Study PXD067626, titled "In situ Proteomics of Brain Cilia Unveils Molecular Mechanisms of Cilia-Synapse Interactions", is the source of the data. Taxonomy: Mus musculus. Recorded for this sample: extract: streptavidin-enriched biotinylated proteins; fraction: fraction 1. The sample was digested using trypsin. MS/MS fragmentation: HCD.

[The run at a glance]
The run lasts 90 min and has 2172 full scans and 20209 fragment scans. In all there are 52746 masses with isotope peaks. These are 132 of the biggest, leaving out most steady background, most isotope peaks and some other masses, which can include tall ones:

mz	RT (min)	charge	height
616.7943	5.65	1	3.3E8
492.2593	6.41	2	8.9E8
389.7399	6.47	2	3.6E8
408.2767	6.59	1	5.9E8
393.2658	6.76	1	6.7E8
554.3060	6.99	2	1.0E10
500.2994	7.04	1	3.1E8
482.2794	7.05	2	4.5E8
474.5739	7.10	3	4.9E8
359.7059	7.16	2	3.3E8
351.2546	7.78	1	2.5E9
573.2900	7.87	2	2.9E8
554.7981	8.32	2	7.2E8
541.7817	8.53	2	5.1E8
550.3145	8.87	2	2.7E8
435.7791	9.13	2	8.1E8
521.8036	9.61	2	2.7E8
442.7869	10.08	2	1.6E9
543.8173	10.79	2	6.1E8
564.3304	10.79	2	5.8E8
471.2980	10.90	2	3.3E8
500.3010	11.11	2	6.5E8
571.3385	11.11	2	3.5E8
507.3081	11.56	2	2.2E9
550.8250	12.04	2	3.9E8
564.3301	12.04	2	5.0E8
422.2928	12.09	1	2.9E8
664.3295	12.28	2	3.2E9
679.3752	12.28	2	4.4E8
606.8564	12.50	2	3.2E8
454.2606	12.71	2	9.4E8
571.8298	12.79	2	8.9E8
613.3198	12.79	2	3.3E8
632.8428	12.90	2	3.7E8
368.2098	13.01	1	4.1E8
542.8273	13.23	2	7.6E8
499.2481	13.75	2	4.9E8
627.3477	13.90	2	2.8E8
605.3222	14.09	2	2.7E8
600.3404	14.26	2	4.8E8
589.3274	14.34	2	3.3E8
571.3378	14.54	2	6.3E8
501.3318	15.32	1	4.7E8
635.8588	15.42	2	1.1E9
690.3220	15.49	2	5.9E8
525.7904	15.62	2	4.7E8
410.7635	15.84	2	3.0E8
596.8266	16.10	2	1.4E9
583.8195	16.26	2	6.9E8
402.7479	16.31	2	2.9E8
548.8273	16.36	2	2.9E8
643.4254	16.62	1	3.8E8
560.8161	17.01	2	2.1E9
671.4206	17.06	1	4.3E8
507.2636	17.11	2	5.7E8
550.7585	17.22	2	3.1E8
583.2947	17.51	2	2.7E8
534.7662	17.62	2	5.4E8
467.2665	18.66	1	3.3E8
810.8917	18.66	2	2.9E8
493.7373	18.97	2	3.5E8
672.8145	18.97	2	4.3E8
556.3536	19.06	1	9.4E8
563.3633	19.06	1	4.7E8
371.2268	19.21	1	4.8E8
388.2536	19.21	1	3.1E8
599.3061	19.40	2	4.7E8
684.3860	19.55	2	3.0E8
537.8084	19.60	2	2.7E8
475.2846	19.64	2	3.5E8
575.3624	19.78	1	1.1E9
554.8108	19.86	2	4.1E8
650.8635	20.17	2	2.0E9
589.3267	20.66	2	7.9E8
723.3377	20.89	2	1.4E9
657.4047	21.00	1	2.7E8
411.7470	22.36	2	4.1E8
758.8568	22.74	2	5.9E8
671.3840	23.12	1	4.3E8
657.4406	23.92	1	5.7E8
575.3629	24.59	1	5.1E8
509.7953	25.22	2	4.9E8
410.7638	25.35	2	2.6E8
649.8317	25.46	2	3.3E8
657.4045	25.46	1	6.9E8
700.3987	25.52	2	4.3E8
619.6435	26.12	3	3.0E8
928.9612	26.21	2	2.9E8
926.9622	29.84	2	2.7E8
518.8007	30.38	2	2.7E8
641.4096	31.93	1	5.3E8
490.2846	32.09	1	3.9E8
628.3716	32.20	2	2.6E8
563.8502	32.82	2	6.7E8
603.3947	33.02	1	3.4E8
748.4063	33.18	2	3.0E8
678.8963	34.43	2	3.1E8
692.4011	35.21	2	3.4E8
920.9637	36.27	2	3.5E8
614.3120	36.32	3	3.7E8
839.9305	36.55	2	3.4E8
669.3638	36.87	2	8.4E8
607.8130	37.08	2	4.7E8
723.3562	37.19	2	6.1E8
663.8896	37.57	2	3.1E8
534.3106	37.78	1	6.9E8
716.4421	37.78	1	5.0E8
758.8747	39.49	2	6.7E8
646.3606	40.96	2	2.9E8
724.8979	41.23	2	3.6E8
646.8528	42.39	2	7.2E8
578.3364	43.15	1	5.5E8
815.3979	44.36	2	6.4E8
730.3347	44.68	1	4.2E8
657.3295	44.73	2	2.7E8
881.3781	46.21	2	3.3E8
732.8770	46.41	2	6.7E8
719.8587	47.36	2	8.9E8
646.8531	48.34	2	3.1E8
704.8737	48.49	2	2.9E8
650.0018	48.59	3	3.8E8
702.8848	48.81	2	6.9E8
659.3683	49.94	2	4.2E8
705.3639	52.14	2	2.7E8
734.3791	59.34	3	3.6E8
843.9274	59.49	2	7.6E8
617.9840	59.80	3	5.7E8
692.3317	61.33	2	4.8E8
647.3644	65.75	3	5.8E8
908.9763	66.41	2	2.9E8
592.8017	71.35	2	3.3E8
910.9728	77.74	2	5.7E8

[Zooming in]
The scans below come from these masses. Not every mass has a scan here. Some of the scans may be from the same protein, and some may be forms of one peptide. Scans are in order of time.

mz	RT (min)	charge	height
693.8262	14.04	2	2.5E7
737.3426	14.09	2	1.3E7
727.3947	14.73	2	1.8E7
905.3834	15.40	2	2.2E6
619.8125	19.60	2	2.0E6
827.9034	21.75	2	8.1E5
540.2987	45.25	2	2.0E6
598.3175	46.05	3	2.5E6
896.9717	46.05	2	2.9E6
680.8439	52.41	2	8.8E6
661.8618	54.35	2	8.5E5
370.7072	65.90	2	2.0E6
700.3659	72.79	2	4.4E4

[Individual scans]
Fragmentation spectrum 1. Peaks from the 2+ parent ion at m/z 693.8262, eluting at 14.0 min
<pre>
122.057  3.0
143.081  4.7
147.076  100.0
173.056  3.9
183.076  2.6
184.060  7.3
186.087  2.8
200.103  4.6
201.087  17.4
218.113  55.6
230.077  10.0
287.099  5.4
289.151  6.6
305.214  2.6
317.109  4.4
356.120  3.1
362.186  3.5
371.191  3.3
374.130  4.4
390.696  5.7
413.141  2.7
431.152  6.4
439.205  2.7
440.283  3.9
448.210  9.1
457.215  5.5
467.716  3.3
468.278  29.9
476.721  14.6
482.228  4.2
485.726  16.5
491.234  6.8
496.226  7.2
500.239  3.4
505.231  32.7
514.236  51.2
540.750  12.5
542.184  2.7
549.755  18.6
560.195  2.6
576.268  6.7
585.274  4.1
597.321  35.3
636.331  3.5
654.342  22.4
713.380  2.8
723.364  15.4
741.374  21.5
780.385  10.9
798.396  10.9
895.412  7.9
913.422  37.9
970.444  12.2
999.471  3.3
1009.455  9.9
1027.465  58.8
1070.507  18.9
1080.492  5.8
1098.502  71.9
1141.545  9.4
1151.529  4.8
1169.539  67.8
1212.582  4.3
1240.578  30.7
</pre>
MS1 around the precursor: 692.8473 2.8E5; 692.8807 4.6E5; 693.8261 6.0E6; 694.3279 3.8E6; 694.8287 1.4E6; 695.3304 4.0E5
Top hit: [TMTpro]-YEGSGDGGAAAQ (confidence 0.99)
Source protein: Fructose-bisphosphate aldolase C (Aldoc, P05063)
Peaks accounted for: 147.076 = y(1); 218.113 = y(2); 289.151 = y(3); 468.278 = b(1); 597.321 = b(2); 654.342 = b(3); 741.374 = b(4); 798.396 = b(5); 913.422 = b(6); 970.444 = b(7); 1027.465 = b(8); 1098.502 = b(9); 1169.539 = b(10); 1240.578 = b(11); 200.103 = y(2)-H2O; 201.087 = y(2)-NH3; 636.331 = b(3)-H2O; 723.364 = b(4)-H2O; 780.385 = b(5)-H2O; 895.412 = b(6)-H2O; 1009.455 = b(8)-H2O; 1080.492 = b(9)-H2O; 1151.529 = b(10)-H2O; 440.283 = a(1); 713.380 = a(4); 999.471 = a(8); 1070.507 = a(9); 1141.545 = a(10); 1212.582 = a(11); 143.081 = internal AA; 173.056 = internal GD; 186.087 = internal GGA; 230.077 = internal GDG; 287.099 = internal GDGG; 317.109 = internal GSGD; 305.214 = whole tag

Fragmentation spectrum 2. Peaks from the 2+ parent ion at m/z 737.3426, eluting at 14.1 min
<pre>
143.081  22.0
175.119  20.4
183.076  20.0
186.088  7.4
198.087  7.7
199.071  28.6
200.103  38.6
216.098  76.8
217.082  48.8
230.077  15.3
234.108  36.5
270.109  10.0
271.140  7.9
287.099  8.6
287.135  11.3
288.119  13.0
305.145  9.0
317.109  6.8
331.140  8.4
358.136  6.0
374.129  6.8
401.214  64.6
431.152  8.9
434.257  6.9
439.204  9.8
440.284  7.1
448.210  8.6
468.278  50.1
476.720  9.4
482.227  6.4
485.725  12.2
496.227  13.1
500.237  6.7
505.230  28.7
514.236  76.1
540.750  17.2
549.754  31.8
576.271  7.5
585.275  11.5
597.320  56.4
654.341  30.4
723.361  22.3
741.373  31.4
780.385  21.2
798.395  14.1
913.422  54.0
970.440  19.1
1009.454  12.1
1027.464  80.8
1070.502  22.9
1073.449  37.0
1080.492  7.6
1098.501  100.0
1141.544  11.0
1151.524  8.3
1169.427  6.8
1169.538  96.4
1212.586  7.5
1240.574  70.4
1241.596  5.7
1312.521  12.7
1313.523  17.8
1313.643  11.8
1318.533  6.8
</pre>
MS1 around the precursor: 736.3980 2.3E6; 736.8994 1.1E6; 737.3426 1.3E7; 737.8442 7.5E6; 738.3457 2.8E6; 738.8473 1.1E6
Compared with scan 1, the neutral mass is about 87.03 Da heavier. The peaks in common include that scan's b(4), b(5), b(6), b(7), b(8), b(9), b(10) and b(11). Moved by the same mass: that scan's y(1) to 234.108 (y(2) here), y(2) to 305.145 (y(3) here).
Top hit: [TMTpro]-YEGSGDGGAAAQS (confidence 0.99)
Source protein: Fructose-bisphosphate aldolase C (Aldoc, P05063)
Peaks accounted for: 234.108 = y(2); 305.145 = y(3); 468.278 = b(1); 597.320 = b(2); 654.341 = b(3); 741.373 = b(4); 798.395 = b(5); 913.422 = b(6); 970.440 = b(7); 1027.464 = b(8); 1098.501 = b(9); 1169.538 = b(10); 1240.574 = b(11); 216.098 = y(2)-H2O; 217.082 = y(2)-NH3; 287.135 = y(3)-H2O; 288.119 = y(3)-NH3; 723.361 = b(4)-H2O; 780.385 = b(5)-H2O; 1009.454 = b(8)-H2O; 1080.492 = b(9)-H2O; 1151.524 = b(10)-H2O; 440.284 = a(1); 1070.502 = a(9); 1141.544 = a(10); 1212.586 = a(11); 143.081 = internal AA; 186.088 = internal GGA; 200.103 = internal AQ; 230.077 = internal GDG; 271.140 = internal AAQ; 287.099 = internal GDGG; 317.109 = internal GSGD

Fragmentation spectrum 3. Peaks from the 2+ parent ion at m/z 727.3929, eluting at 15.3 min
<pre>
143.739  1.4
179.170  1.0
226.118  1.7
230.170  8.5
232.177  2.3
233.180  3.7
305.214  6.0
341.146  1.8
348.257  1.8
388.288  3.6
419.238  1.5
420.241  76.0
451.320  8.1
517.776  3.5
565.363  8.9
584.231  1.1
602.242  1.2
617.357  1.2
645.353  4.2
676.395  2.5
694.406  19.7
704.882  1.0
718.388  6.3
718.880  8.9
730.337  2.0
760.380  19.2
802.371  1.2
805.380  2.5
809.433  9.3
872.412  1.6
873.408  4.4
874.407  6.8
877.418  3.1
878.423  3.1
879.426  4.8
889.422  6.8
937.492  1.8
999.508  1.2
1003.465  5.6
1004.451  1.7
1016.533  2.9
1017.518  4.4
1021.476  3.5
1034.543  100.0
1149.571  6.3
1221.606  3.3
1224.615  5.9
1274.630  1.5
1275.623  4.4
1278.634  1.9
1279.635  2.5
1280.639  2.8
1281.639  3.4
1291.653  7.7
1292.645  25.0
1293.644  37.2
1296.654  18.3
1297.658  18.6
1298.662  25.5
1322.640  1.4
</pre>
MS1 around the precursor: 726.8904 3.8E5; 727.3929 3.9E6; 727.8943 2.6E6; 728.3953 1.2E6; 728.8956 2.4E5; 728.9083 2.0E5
Top hit: [TMTpro]-DPQDENK[TMTpro] (confidence 0.99)
Source protein: DCN1-like protein 1 (Dcun1d1, Q9QZ73) (or a close relative)
Peaks accounted for: 451.320 = y(1); 565.363 = y(2); 694.406 = y(3); 809.433 = y(4); 937.492 = y(5); 1034.543 = y(6); 517.776 = y(6)^2; 420.241 = b(1); 645.353 = b(3); 760.380 = b(4); 889.422 = b(5); 1003.465 = b(6); 676.395 = y(3)-H2O; 1016.533 = y(6)-H2O; 1017.518 = y(6)-NH3; 617.357 = a(3); 718.388 = parent-H2O^2; 718.880 = parent-NH3^2; 226.118 = internal PQ; 341.146 = internal PQD; 584.231 = internal PQDEN; 305.214 = whole tag

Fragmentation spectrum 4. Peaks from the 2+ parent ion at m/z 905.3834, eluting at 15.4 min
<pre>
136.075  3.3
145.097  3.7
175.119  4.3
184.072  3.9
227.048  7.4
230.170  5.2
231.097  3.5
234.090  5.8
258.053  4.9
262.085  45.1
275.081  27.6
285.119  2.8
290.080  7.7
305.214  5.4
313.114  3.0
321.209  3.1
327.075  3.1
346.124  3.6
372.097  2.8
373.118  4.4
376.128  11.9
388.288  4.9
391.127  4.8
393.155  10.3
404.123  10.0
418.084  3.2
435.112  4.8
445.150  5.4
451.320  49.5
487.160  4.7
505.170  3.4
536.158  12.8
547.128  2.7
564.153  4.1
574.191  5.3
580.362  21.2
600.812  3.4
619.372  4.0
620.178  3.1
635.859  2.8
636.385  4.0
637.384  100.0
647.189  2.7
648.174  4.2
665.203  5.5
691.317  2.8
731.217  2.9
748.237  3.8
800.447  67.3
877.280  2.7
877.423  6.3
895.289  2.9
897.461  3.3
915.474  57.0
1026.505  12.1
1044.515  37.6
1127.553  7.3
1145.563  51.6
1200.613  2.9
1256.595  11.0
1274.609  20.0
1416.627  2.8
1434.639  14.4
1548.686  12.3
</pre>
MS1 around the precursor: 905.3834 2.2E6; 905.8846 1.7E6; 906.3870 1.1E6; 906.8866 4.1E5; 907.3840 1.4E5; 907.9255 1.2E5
Top hit: TC[Carbamidomethyl]NC[Carbamidomethyl]ETEDYGEK[TMTpro] (confidence 0.99)
Source protein: Heterogeneous nuclear ribonucleoprotein U (Hnrnpu, Q8VEK3)
Peaks accounted for: 451.320 = y(1); 580.362 = y(2); 637.384 = y(3); 800.447 = y(4); 915.474 = y(5); 1044.515 = y(6); 1145.563 = y(7); 1274.609 = y(8); 1434.639 = y(9); 1548.686 = y(10); 262.085 = b(2); 376.128 = b(3); 536.158 = b(4); 665.203 = b(5); 895.289 = b(7); 619.372 = y(3)-H2O; 897.461 = y(5)-H2O; 1026.505 = y(6)-H2O; 1127.553 = y(7)-H2O; 1256.595 = y(8)-H2O; 1416.627 = y(9)-H2O; 647.189 = b(5)-H2O; 648.174 = b(5)-NH3; 748.237 = b(6)-H2O; 877.280 = b(7)-H2O; 234.090 = a(2); 231.097 = internal ET; 275.081 = internal C[Carbamidomethyl]N; 290.080 = internal C[Carbamidomethyl]E; 346.124 = internal TED; 373.118 = internal C[Carbamidomethyl]ET-H2O; 391.127 = internal C[Carbamidomethyl]ET; 404.123 = internal NC[Carbamidomethyl]E; 435.112 = internal C[Carbamidomethyl]NC[Carbamidomethyl]; 505.170 = internal NC[Carbamidomethyl]ET; 564.153 = internal C[Carbamidomethyl]NC[Carbamidomethyl]E; 136.075 = imm. Y; 305.214 = whole tag

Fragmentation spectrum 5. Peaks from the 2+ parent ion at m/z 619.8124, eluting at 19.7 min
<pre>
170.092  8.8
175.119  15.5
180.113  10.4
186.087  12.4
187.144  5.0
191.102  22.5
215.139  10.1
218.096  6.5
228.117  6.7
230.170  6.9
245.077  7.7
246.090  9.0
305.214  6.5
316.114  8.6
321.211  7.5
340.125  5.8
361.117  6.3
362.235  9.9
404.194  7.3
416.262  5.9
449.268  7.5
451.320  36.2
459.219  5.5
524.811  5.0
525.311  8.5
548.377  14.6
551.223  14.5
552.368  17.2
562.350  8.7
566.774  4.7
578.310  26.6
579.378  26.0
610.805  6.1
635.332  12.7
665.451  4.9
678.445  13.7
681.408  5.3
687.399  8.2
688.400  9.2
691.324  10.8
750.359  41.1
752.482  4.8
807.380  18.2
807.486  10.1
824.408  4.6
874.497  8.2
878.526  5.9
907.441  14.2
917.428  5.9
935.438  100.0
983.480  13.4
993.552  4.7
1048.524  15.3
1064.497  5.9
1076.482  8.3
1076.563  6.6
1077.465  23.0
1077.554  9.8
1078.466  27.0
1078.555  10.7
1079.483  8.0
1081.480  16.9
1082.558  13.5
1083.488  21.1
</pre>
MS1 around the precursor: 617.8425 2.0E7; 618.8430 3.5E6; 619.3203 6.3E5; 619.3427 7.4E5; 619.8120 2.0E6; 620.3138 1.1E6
Top hit: [TMTpro]-GSEGDGQITA (confidence 0.99)
Source protein: Protein RUFY3 (Rufy3, Q9D394)
Peaks accounted for: 191.102 = y(2); 362.235 = b(1); 449.268 = b(2); 578.310 = b(3); 635.332 = b(4); 750.359 = b(5); 807.380 = b(6); 935.438 = b(7); 1048.524 = b(8); 917.428 = b(7)-H2O; 907.441 = a(7); 610.805 = parent-H2O^2; 305.214 = whole tag

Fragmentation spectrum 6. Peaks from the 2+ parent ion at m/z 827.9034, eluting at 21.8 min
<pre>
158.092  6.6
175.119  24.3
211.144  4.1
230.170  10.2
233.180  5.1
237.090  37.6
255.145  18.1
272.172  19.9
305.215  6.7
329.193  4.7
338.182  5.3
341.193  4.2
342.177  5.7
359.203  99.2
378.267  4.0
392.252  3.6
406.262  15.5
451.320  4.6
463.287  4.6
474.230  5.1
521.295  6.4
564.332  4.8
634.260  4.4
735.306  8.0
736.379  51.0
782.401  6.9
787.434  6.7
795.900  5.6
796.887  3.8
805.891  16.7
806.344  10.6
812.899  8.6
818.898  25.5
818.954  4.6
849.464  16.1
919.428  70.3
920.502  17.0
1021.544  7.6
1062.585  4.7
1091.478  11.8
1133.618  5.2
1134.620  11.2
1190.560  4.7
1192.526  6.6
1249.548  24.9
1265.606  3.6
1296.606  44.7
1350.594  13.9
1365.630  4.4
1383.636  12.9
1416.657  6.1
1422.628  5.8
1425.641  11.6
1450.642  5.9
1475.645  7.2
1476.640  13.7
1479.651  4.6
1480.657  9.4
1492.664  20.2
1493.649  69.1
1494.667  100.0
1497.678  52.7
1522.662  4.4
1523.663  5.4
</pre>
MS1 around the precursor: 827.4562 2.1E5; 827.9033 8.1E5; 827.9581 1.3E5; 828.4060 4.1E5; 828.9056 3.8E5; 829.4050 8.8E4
Top hit: [TMTpro]-TGTGDIATC[Carbamidomethyl]DSPR (confidence 0.99)
Source protein: Rho guanine nucleotide exchange factor 12 (Arhgef12, Q8R4H2)
Peaks accounted for: 175.119 = y(1); 272.172 = y(2); 359.203 = y(3); 474.230 = y(4); 634.260 = y(5); 735.306 = y(6); 806.344 = y(7); 919.428 = y(8); 1091.478 = y(10); 1192.526 = y(11); 1249.548 = y(12); 406.262 = b(1); 463.287 = b(2); 564.332 = b(3); 736.379 = b(5); 849.464 = b(6); 920.502 = b(7); 1021.544 = b(8); 1296.606 = b(10); 1383.636 = b(11); 158.092 = y(1)-NH3; 255.145 = y(2)-NH3; 341.193 = y(3)-H2O; 342.177 = y(3)-NH3; 1365.630 = b(11)-H2O; 378.267 = a(1); 818.898 = parent-H2O^2; 305.215 = whole tag

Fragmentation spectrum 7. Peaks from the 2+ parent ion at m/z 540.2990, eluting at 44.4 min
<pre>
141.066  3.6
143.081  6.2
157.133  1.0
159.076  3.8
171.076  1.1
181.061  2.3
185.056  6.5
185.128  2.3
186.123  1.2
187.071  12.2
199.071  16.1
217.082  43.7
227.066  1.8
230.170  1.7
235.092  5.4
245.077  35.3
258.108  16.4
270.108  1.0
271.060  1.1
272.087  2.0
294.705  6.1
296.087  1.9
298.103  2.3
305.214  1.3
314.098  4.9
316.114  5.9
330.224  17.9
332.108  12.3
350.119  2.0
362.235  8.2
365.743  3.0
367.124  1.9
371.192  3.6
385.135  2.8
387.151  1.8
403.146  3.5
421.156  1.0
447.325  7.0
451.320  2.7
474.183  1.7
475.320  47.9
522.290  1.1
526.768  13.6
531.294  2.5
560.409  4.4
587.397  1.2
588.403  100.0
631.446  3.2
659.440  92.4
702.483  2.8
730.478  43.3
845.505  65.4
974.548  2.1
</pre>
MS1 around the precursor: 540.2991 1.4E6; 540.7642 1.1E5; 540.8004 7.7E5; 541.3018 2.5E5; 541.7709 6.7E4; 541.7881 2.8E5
Top hit: [TMTpro]-GILAADES (confidence 0.99)
Source protein: Fructose-bisphosphate aldolase C (Aldoc, P05063) (or a close relative)
Peaks accounted for: 235.092 = y(2); 350.119 = y(3); 421.156 = y(4); 362.235 = b(1); 475.320 = b(2); 588.403 = b(3); 659.440 = b(4); 730.478 = b(5); 845.505 = b(6); 974.548 = b(7); 217.082 = y(2)-H2O; 332.108 = y(3)-H2O; 403.146 = y(4)-H2O; 474.183 = y(5)-H2O; 447.325 = a(2); 560.409 = a(3); 631.446 = a(4); 702.483 = a(5); 531.294 = parent-H2O^2; 143.081 = internal AA; 157.133 = internal LA-CO; 159.076 = internal AD-CO; 185.128 = internal LA; 187.071 = internal AD; 227.066 = internal DE-H2O; 245.077 = internal DE; 258.108 = internal AAD; 298.103 = internal ADE-H2O; 316.114 = internal ADE; 371.192 = internal LAAD; 387.151 = internal AADE; 305.214 = whole tag

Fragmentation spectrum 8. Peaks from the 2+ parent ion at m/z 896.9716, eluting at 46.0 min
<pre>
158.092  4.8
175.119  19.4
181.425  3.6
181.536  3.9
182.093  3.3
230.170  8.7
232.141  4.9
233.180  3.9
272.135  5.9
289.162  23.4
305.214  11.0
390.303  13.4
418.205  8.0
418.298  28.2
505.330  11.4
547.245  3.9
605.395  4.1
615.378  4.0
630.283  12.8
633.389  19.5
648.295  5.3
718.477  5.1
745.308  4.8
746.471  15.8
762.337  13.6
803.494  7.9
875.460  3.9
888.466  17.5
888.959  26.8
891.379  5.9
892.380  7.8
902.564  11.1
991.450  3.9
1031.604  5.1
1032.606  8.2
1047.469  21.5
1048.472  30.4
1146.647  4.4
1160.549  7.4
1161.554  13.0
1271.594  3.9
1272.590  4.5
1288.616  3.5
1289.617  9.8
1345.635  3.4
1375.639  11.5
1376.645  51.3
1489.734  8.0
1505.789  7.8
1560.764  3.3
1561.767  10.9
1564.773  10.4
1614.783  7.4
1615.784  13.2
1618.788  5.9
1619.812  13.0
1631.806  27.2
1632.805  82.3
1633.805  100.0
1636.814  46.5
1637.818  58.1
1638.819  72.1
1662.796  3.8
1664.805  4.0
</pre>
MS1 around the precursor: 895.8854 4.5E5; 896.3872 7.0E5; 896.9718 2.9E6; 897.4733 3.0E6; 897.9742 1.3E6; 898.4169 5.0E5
Top hit: [TMTpro]-LSQIGVENTEENR (confidence 0.99)
Source protein: Fructose-bisphosphate aldolase C (Aldoc, P05063)
Peaks accounted for: 175.119 = y(1); 289.162 = y(2); 418.205 = y(3); 547.245 = y(4); 648.295 = y(5); 762.337 = y(6); 891.379 = y(7); 1047.469 = y(9); 1160.549 = y(10); 1288.616 = y(11); 1375.639 = y(12); 418.298 = b(1); 505.330 = b(2); 633.389 = b(3); 746.471 = b(4); 803.494 = b(5); 902.564 = b(6); 1031.604 = b(7); 158.092 = y(1)-NH3; 272.135 = y(2)-NH3; 630.283 = y(5)-H2O; 745.308 = y(6)-NH3; 1271.594 = y(11)-NH3; 615.378 = b(3)-H2O; 390.303 = a(1); 605.395 = a(3); 718.477 = a(4); 888.466 = parent-NH3^2; 305.214 = whole tag; 1272.590 = y(11)-NH3+i

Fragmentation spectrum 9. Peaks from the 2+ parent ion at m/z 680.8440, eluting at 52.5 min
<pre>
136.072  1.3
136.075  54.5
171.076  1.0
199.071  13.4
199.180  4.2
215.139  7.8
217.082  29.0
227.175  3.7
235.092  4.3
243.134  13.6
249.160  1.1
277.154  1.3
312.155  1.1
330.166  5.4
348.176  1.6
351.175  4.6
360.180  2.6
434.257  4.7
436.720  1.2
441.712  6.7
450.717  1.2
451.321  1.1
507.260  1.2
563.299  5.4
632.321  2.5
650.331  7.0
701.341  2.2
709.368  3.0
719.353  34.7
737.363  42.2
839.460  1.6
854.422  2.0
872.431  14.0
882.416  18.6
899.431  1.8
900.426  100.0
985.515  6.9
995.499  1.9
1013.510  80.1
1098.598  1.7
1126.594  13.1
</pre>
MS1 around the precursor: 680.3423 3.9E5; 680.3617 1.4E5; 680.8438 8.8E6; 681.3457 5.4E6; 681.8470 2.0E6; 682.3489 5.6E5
Top hit: [TMTpro]-EESSYLLES (confidence 0.99)
Source protein: Protein RUFY3 (Rufy3, Q9D394)
Peaks accounted for: 235.092 = y(2); 348.176 = y(3); 434.257 = b(1); 563.299 = b(2); 650.331 = b(3); 737.363 = b(4); 900.426 = b(5); 1013.510 = b(6); 1126.594 = b(7); 217.082 = y(2)-H2O; 330.166 = y(3)-H2O; 632.321 = b(3)-H2O; 719.353 = b(4)-H2O; 882.416 = b(5)-H2O; 995.499 = b(6)-H2O; 709.368 = a(4); 872.431 = a(5); 985.515 = a(6); 1098.598 = a(7); 199.180 = internal LL-CO; 215.139 = internal LE-CO; 227.175 = internal LL; 243.134 = internal LE; 249.160 = internal YL-CO; 277.154 = internal YL; 136.075 = imm. Y

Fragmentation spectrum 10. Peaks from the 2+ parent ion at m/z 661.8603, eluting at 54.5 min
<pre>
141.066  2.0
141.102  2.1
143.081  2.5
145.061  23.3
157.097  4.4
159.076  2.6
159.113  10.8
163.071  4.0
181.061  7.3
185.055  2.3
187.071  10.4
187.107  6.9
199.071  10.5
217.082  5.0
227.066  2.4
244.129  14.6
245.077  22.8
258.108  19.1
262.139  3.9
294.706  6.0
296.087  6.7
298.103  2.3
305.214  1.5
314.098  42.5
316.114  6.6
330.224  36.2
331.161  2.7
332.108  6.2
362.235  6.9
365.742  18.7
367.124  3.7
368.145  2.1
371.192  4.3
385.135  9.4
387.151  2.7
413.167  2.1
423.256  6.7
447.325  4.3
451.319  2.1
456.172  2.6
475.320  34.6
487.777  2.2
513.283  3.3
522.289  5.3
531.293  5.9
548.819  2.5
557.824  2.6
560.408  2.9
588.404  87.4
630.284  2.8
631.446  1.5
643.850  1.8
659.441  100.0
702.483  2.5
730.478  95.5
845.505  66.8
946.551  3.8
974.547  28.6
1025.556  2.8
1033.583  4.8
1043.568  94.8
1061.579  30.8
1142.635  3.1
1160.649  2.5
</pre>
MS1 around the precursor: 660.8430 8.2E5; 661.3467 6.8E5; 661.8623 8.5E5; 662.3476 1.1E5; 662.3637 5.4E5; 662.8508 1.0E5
Compared with scan 7, this peptide measures about 243.12 Da heavier. The peaks in common include that scan's b(1), b(2), b(3), b(4), b(5), b(6) and b(7).
Top hit: [TMTpro]-GILAADESVGS (confidence 0.99)
Source protein: Fructose-bisphosphate aldolase C (Aldoc, P05063)
Peaks accounted for: 163.071 = y(2); 262.139 = y(3); 362.235 = b(1); 475.320 = b(2); 588.404 = b(3); 659.441 = b(4); 730.478 = b(5); 845.505 = b(6); 974.547 = b(7); 1061.579 = b(8); 1160.649 = b(9); 145.061 = y(2)-H2O; 244.129 = y(3)-H2O; 331.161 = y(4)-H2O; 1043.568 = b(8)-H2O; 1142.635 = b(9)-H2O; 447.325 = a(2); 560.408 = a(3); 631.446 = a(4); 702.483 = a(5); 946.551 = a(7); 1033.583 = a(8); 143.081 = internal AA; 157.097 = internal VG; 159.076 = internal AD-CO; 159.113 = internal SV-CO; 187.071 = internal AD; 187.107 = internal SV; 199.071 = internal ES-H2O; 217.082 = internal ES; 227.066 = internal DE-H2O; 245.077 = internal DE; 258.108 = internal AAD; 298.103 = internal ADE-H2O; 314.098 = internal DES-H2O; 316.114 = internal ADE; 332.108 = internal DES; 371.192 = internal LAAD; 387.151 = internal AADE; 305.214 = whole tag

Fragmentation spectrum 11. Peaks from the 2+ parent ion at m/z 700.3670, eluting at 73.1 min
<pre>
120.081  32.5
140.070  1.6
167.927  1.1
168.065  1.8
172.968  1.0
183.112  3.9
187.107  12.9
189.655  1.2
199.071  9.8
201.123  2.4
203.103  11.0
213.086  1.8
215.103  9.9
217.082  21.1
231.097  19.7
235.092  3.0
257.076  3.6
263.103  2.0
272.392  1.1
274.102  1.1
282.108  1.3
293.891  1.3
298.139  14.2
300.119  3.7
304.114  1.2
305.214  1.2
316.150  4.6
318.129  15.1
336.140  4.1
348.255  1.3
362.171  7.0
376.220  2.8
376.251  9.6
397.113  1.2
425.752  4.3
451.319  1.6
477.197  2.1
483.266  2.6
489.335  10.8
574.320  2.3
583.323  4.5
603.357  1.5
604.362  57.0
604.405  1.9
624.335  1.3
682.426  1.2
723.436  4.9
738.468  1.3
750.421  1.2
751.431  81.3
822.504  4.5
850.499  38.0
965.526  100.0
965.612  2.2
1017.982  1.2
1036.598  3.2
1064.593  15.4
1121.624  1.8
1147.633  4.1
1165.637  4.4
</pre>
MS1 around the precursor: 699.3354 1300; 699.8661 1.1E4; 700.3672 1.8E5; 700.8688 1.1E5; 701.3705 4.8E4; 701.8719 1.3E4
Top hit: [TMTpro]-AIDFVDVTES (confidence 0.99)
Source protein: Glutamine amidotransferase-like class 1 domain-containing protein 1 (Gatd1, Q8BFQ8)
Peaks accounted for: 235.092 = y(2); 336.140 = y(3); 376.251 = b(1); 489.335 = b(2); 604.362 = b(3); 751.431 = b(4); 850.499 = b(5); 965.526 = b(6); 1064.593 = b(7); 1165.637 = b(8); 217.082 = y(2)-H2O; 318.129 = y(3)-H2O; 1147.633 = b(8)-H2O; 348.255 = a(1); 723.436 = a(4); 822.504 = a(5); 1036.598 = a(7); 183.112 = internal VT-H2O; 187.107 = internal VD-CO; 201.123 = internal VT; 203.103 = internal TE-CO; 213.086 = internal TE-H2O; 215.103 = internal VD; 231.097 = internal TE; 263.103 = internal DF; 298.139 = internal DVT-H2O; 316.150 = internal DVT; 362.171 = internal DFV; 477.197 = internal DFVD; 120.081 = imm. F; 305.214 = whole tag

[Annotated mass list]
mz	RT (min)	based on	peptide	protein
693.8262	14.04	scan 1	[TMTpro]-YEGSGDGGAAAQ	Aldoc
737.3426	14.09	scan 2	[TMTpro]-YEGSGDGGAAAQS	Aldoc
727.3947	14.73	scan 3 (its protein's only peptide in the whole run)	[TMTpro]-DPQDENK[TMTpro]	Dcun1d1 (or a close relative) (rests on one peptide)
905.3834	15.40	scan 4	TC[Carbamidomethyl]NC[Carbamidomethyl]ETEDYGEK[TMTpro]	Hnrnpu
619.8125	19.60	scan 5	[TMTpro]-GSEGDGQITA	Rufy3
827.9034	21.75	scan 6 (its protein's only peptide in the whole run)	[TMTpro]-TGTGDIATC[Carbamidomethyl]DSPR	Arhgef12 (rests on one peptide)
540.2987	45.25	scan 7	[TMTpro]-GILAADES	Aldoc (or a close relative)
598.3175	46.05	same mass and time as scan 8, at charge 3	[TMTpro]-LSQIGVENTEENR	Aldoc
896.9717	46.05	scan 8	[TMTpro]-LSQIGVENTEENR	Aldoc
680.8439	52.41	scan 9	[TMTpro]-EESSYLLES	Rufy3
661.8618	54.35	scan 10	[TMTpro]-GILAADESVGS	Aldoc
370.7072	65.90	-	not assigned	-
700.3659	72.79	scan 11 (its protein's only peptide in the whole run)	[TMTpro]-AIDFVDVTES	Gatd1 (rests on one peptide)

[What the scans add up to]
- Scans 1, 2, 7, 8 and 10: 5 peptides of Fructose-bisphosphate aldolase C (Aldoc, P05063). These scans cover residues 29-39, 44-56 and 343-355 of its 363 residues. 1 of the peptides could also come from a close relative.
- Scans 5 and 9: 2 peptides of Protein RUFY3 (Rufy3, Q9D394). These scans cover residues 250-259 and 318-326 of its 469 residues.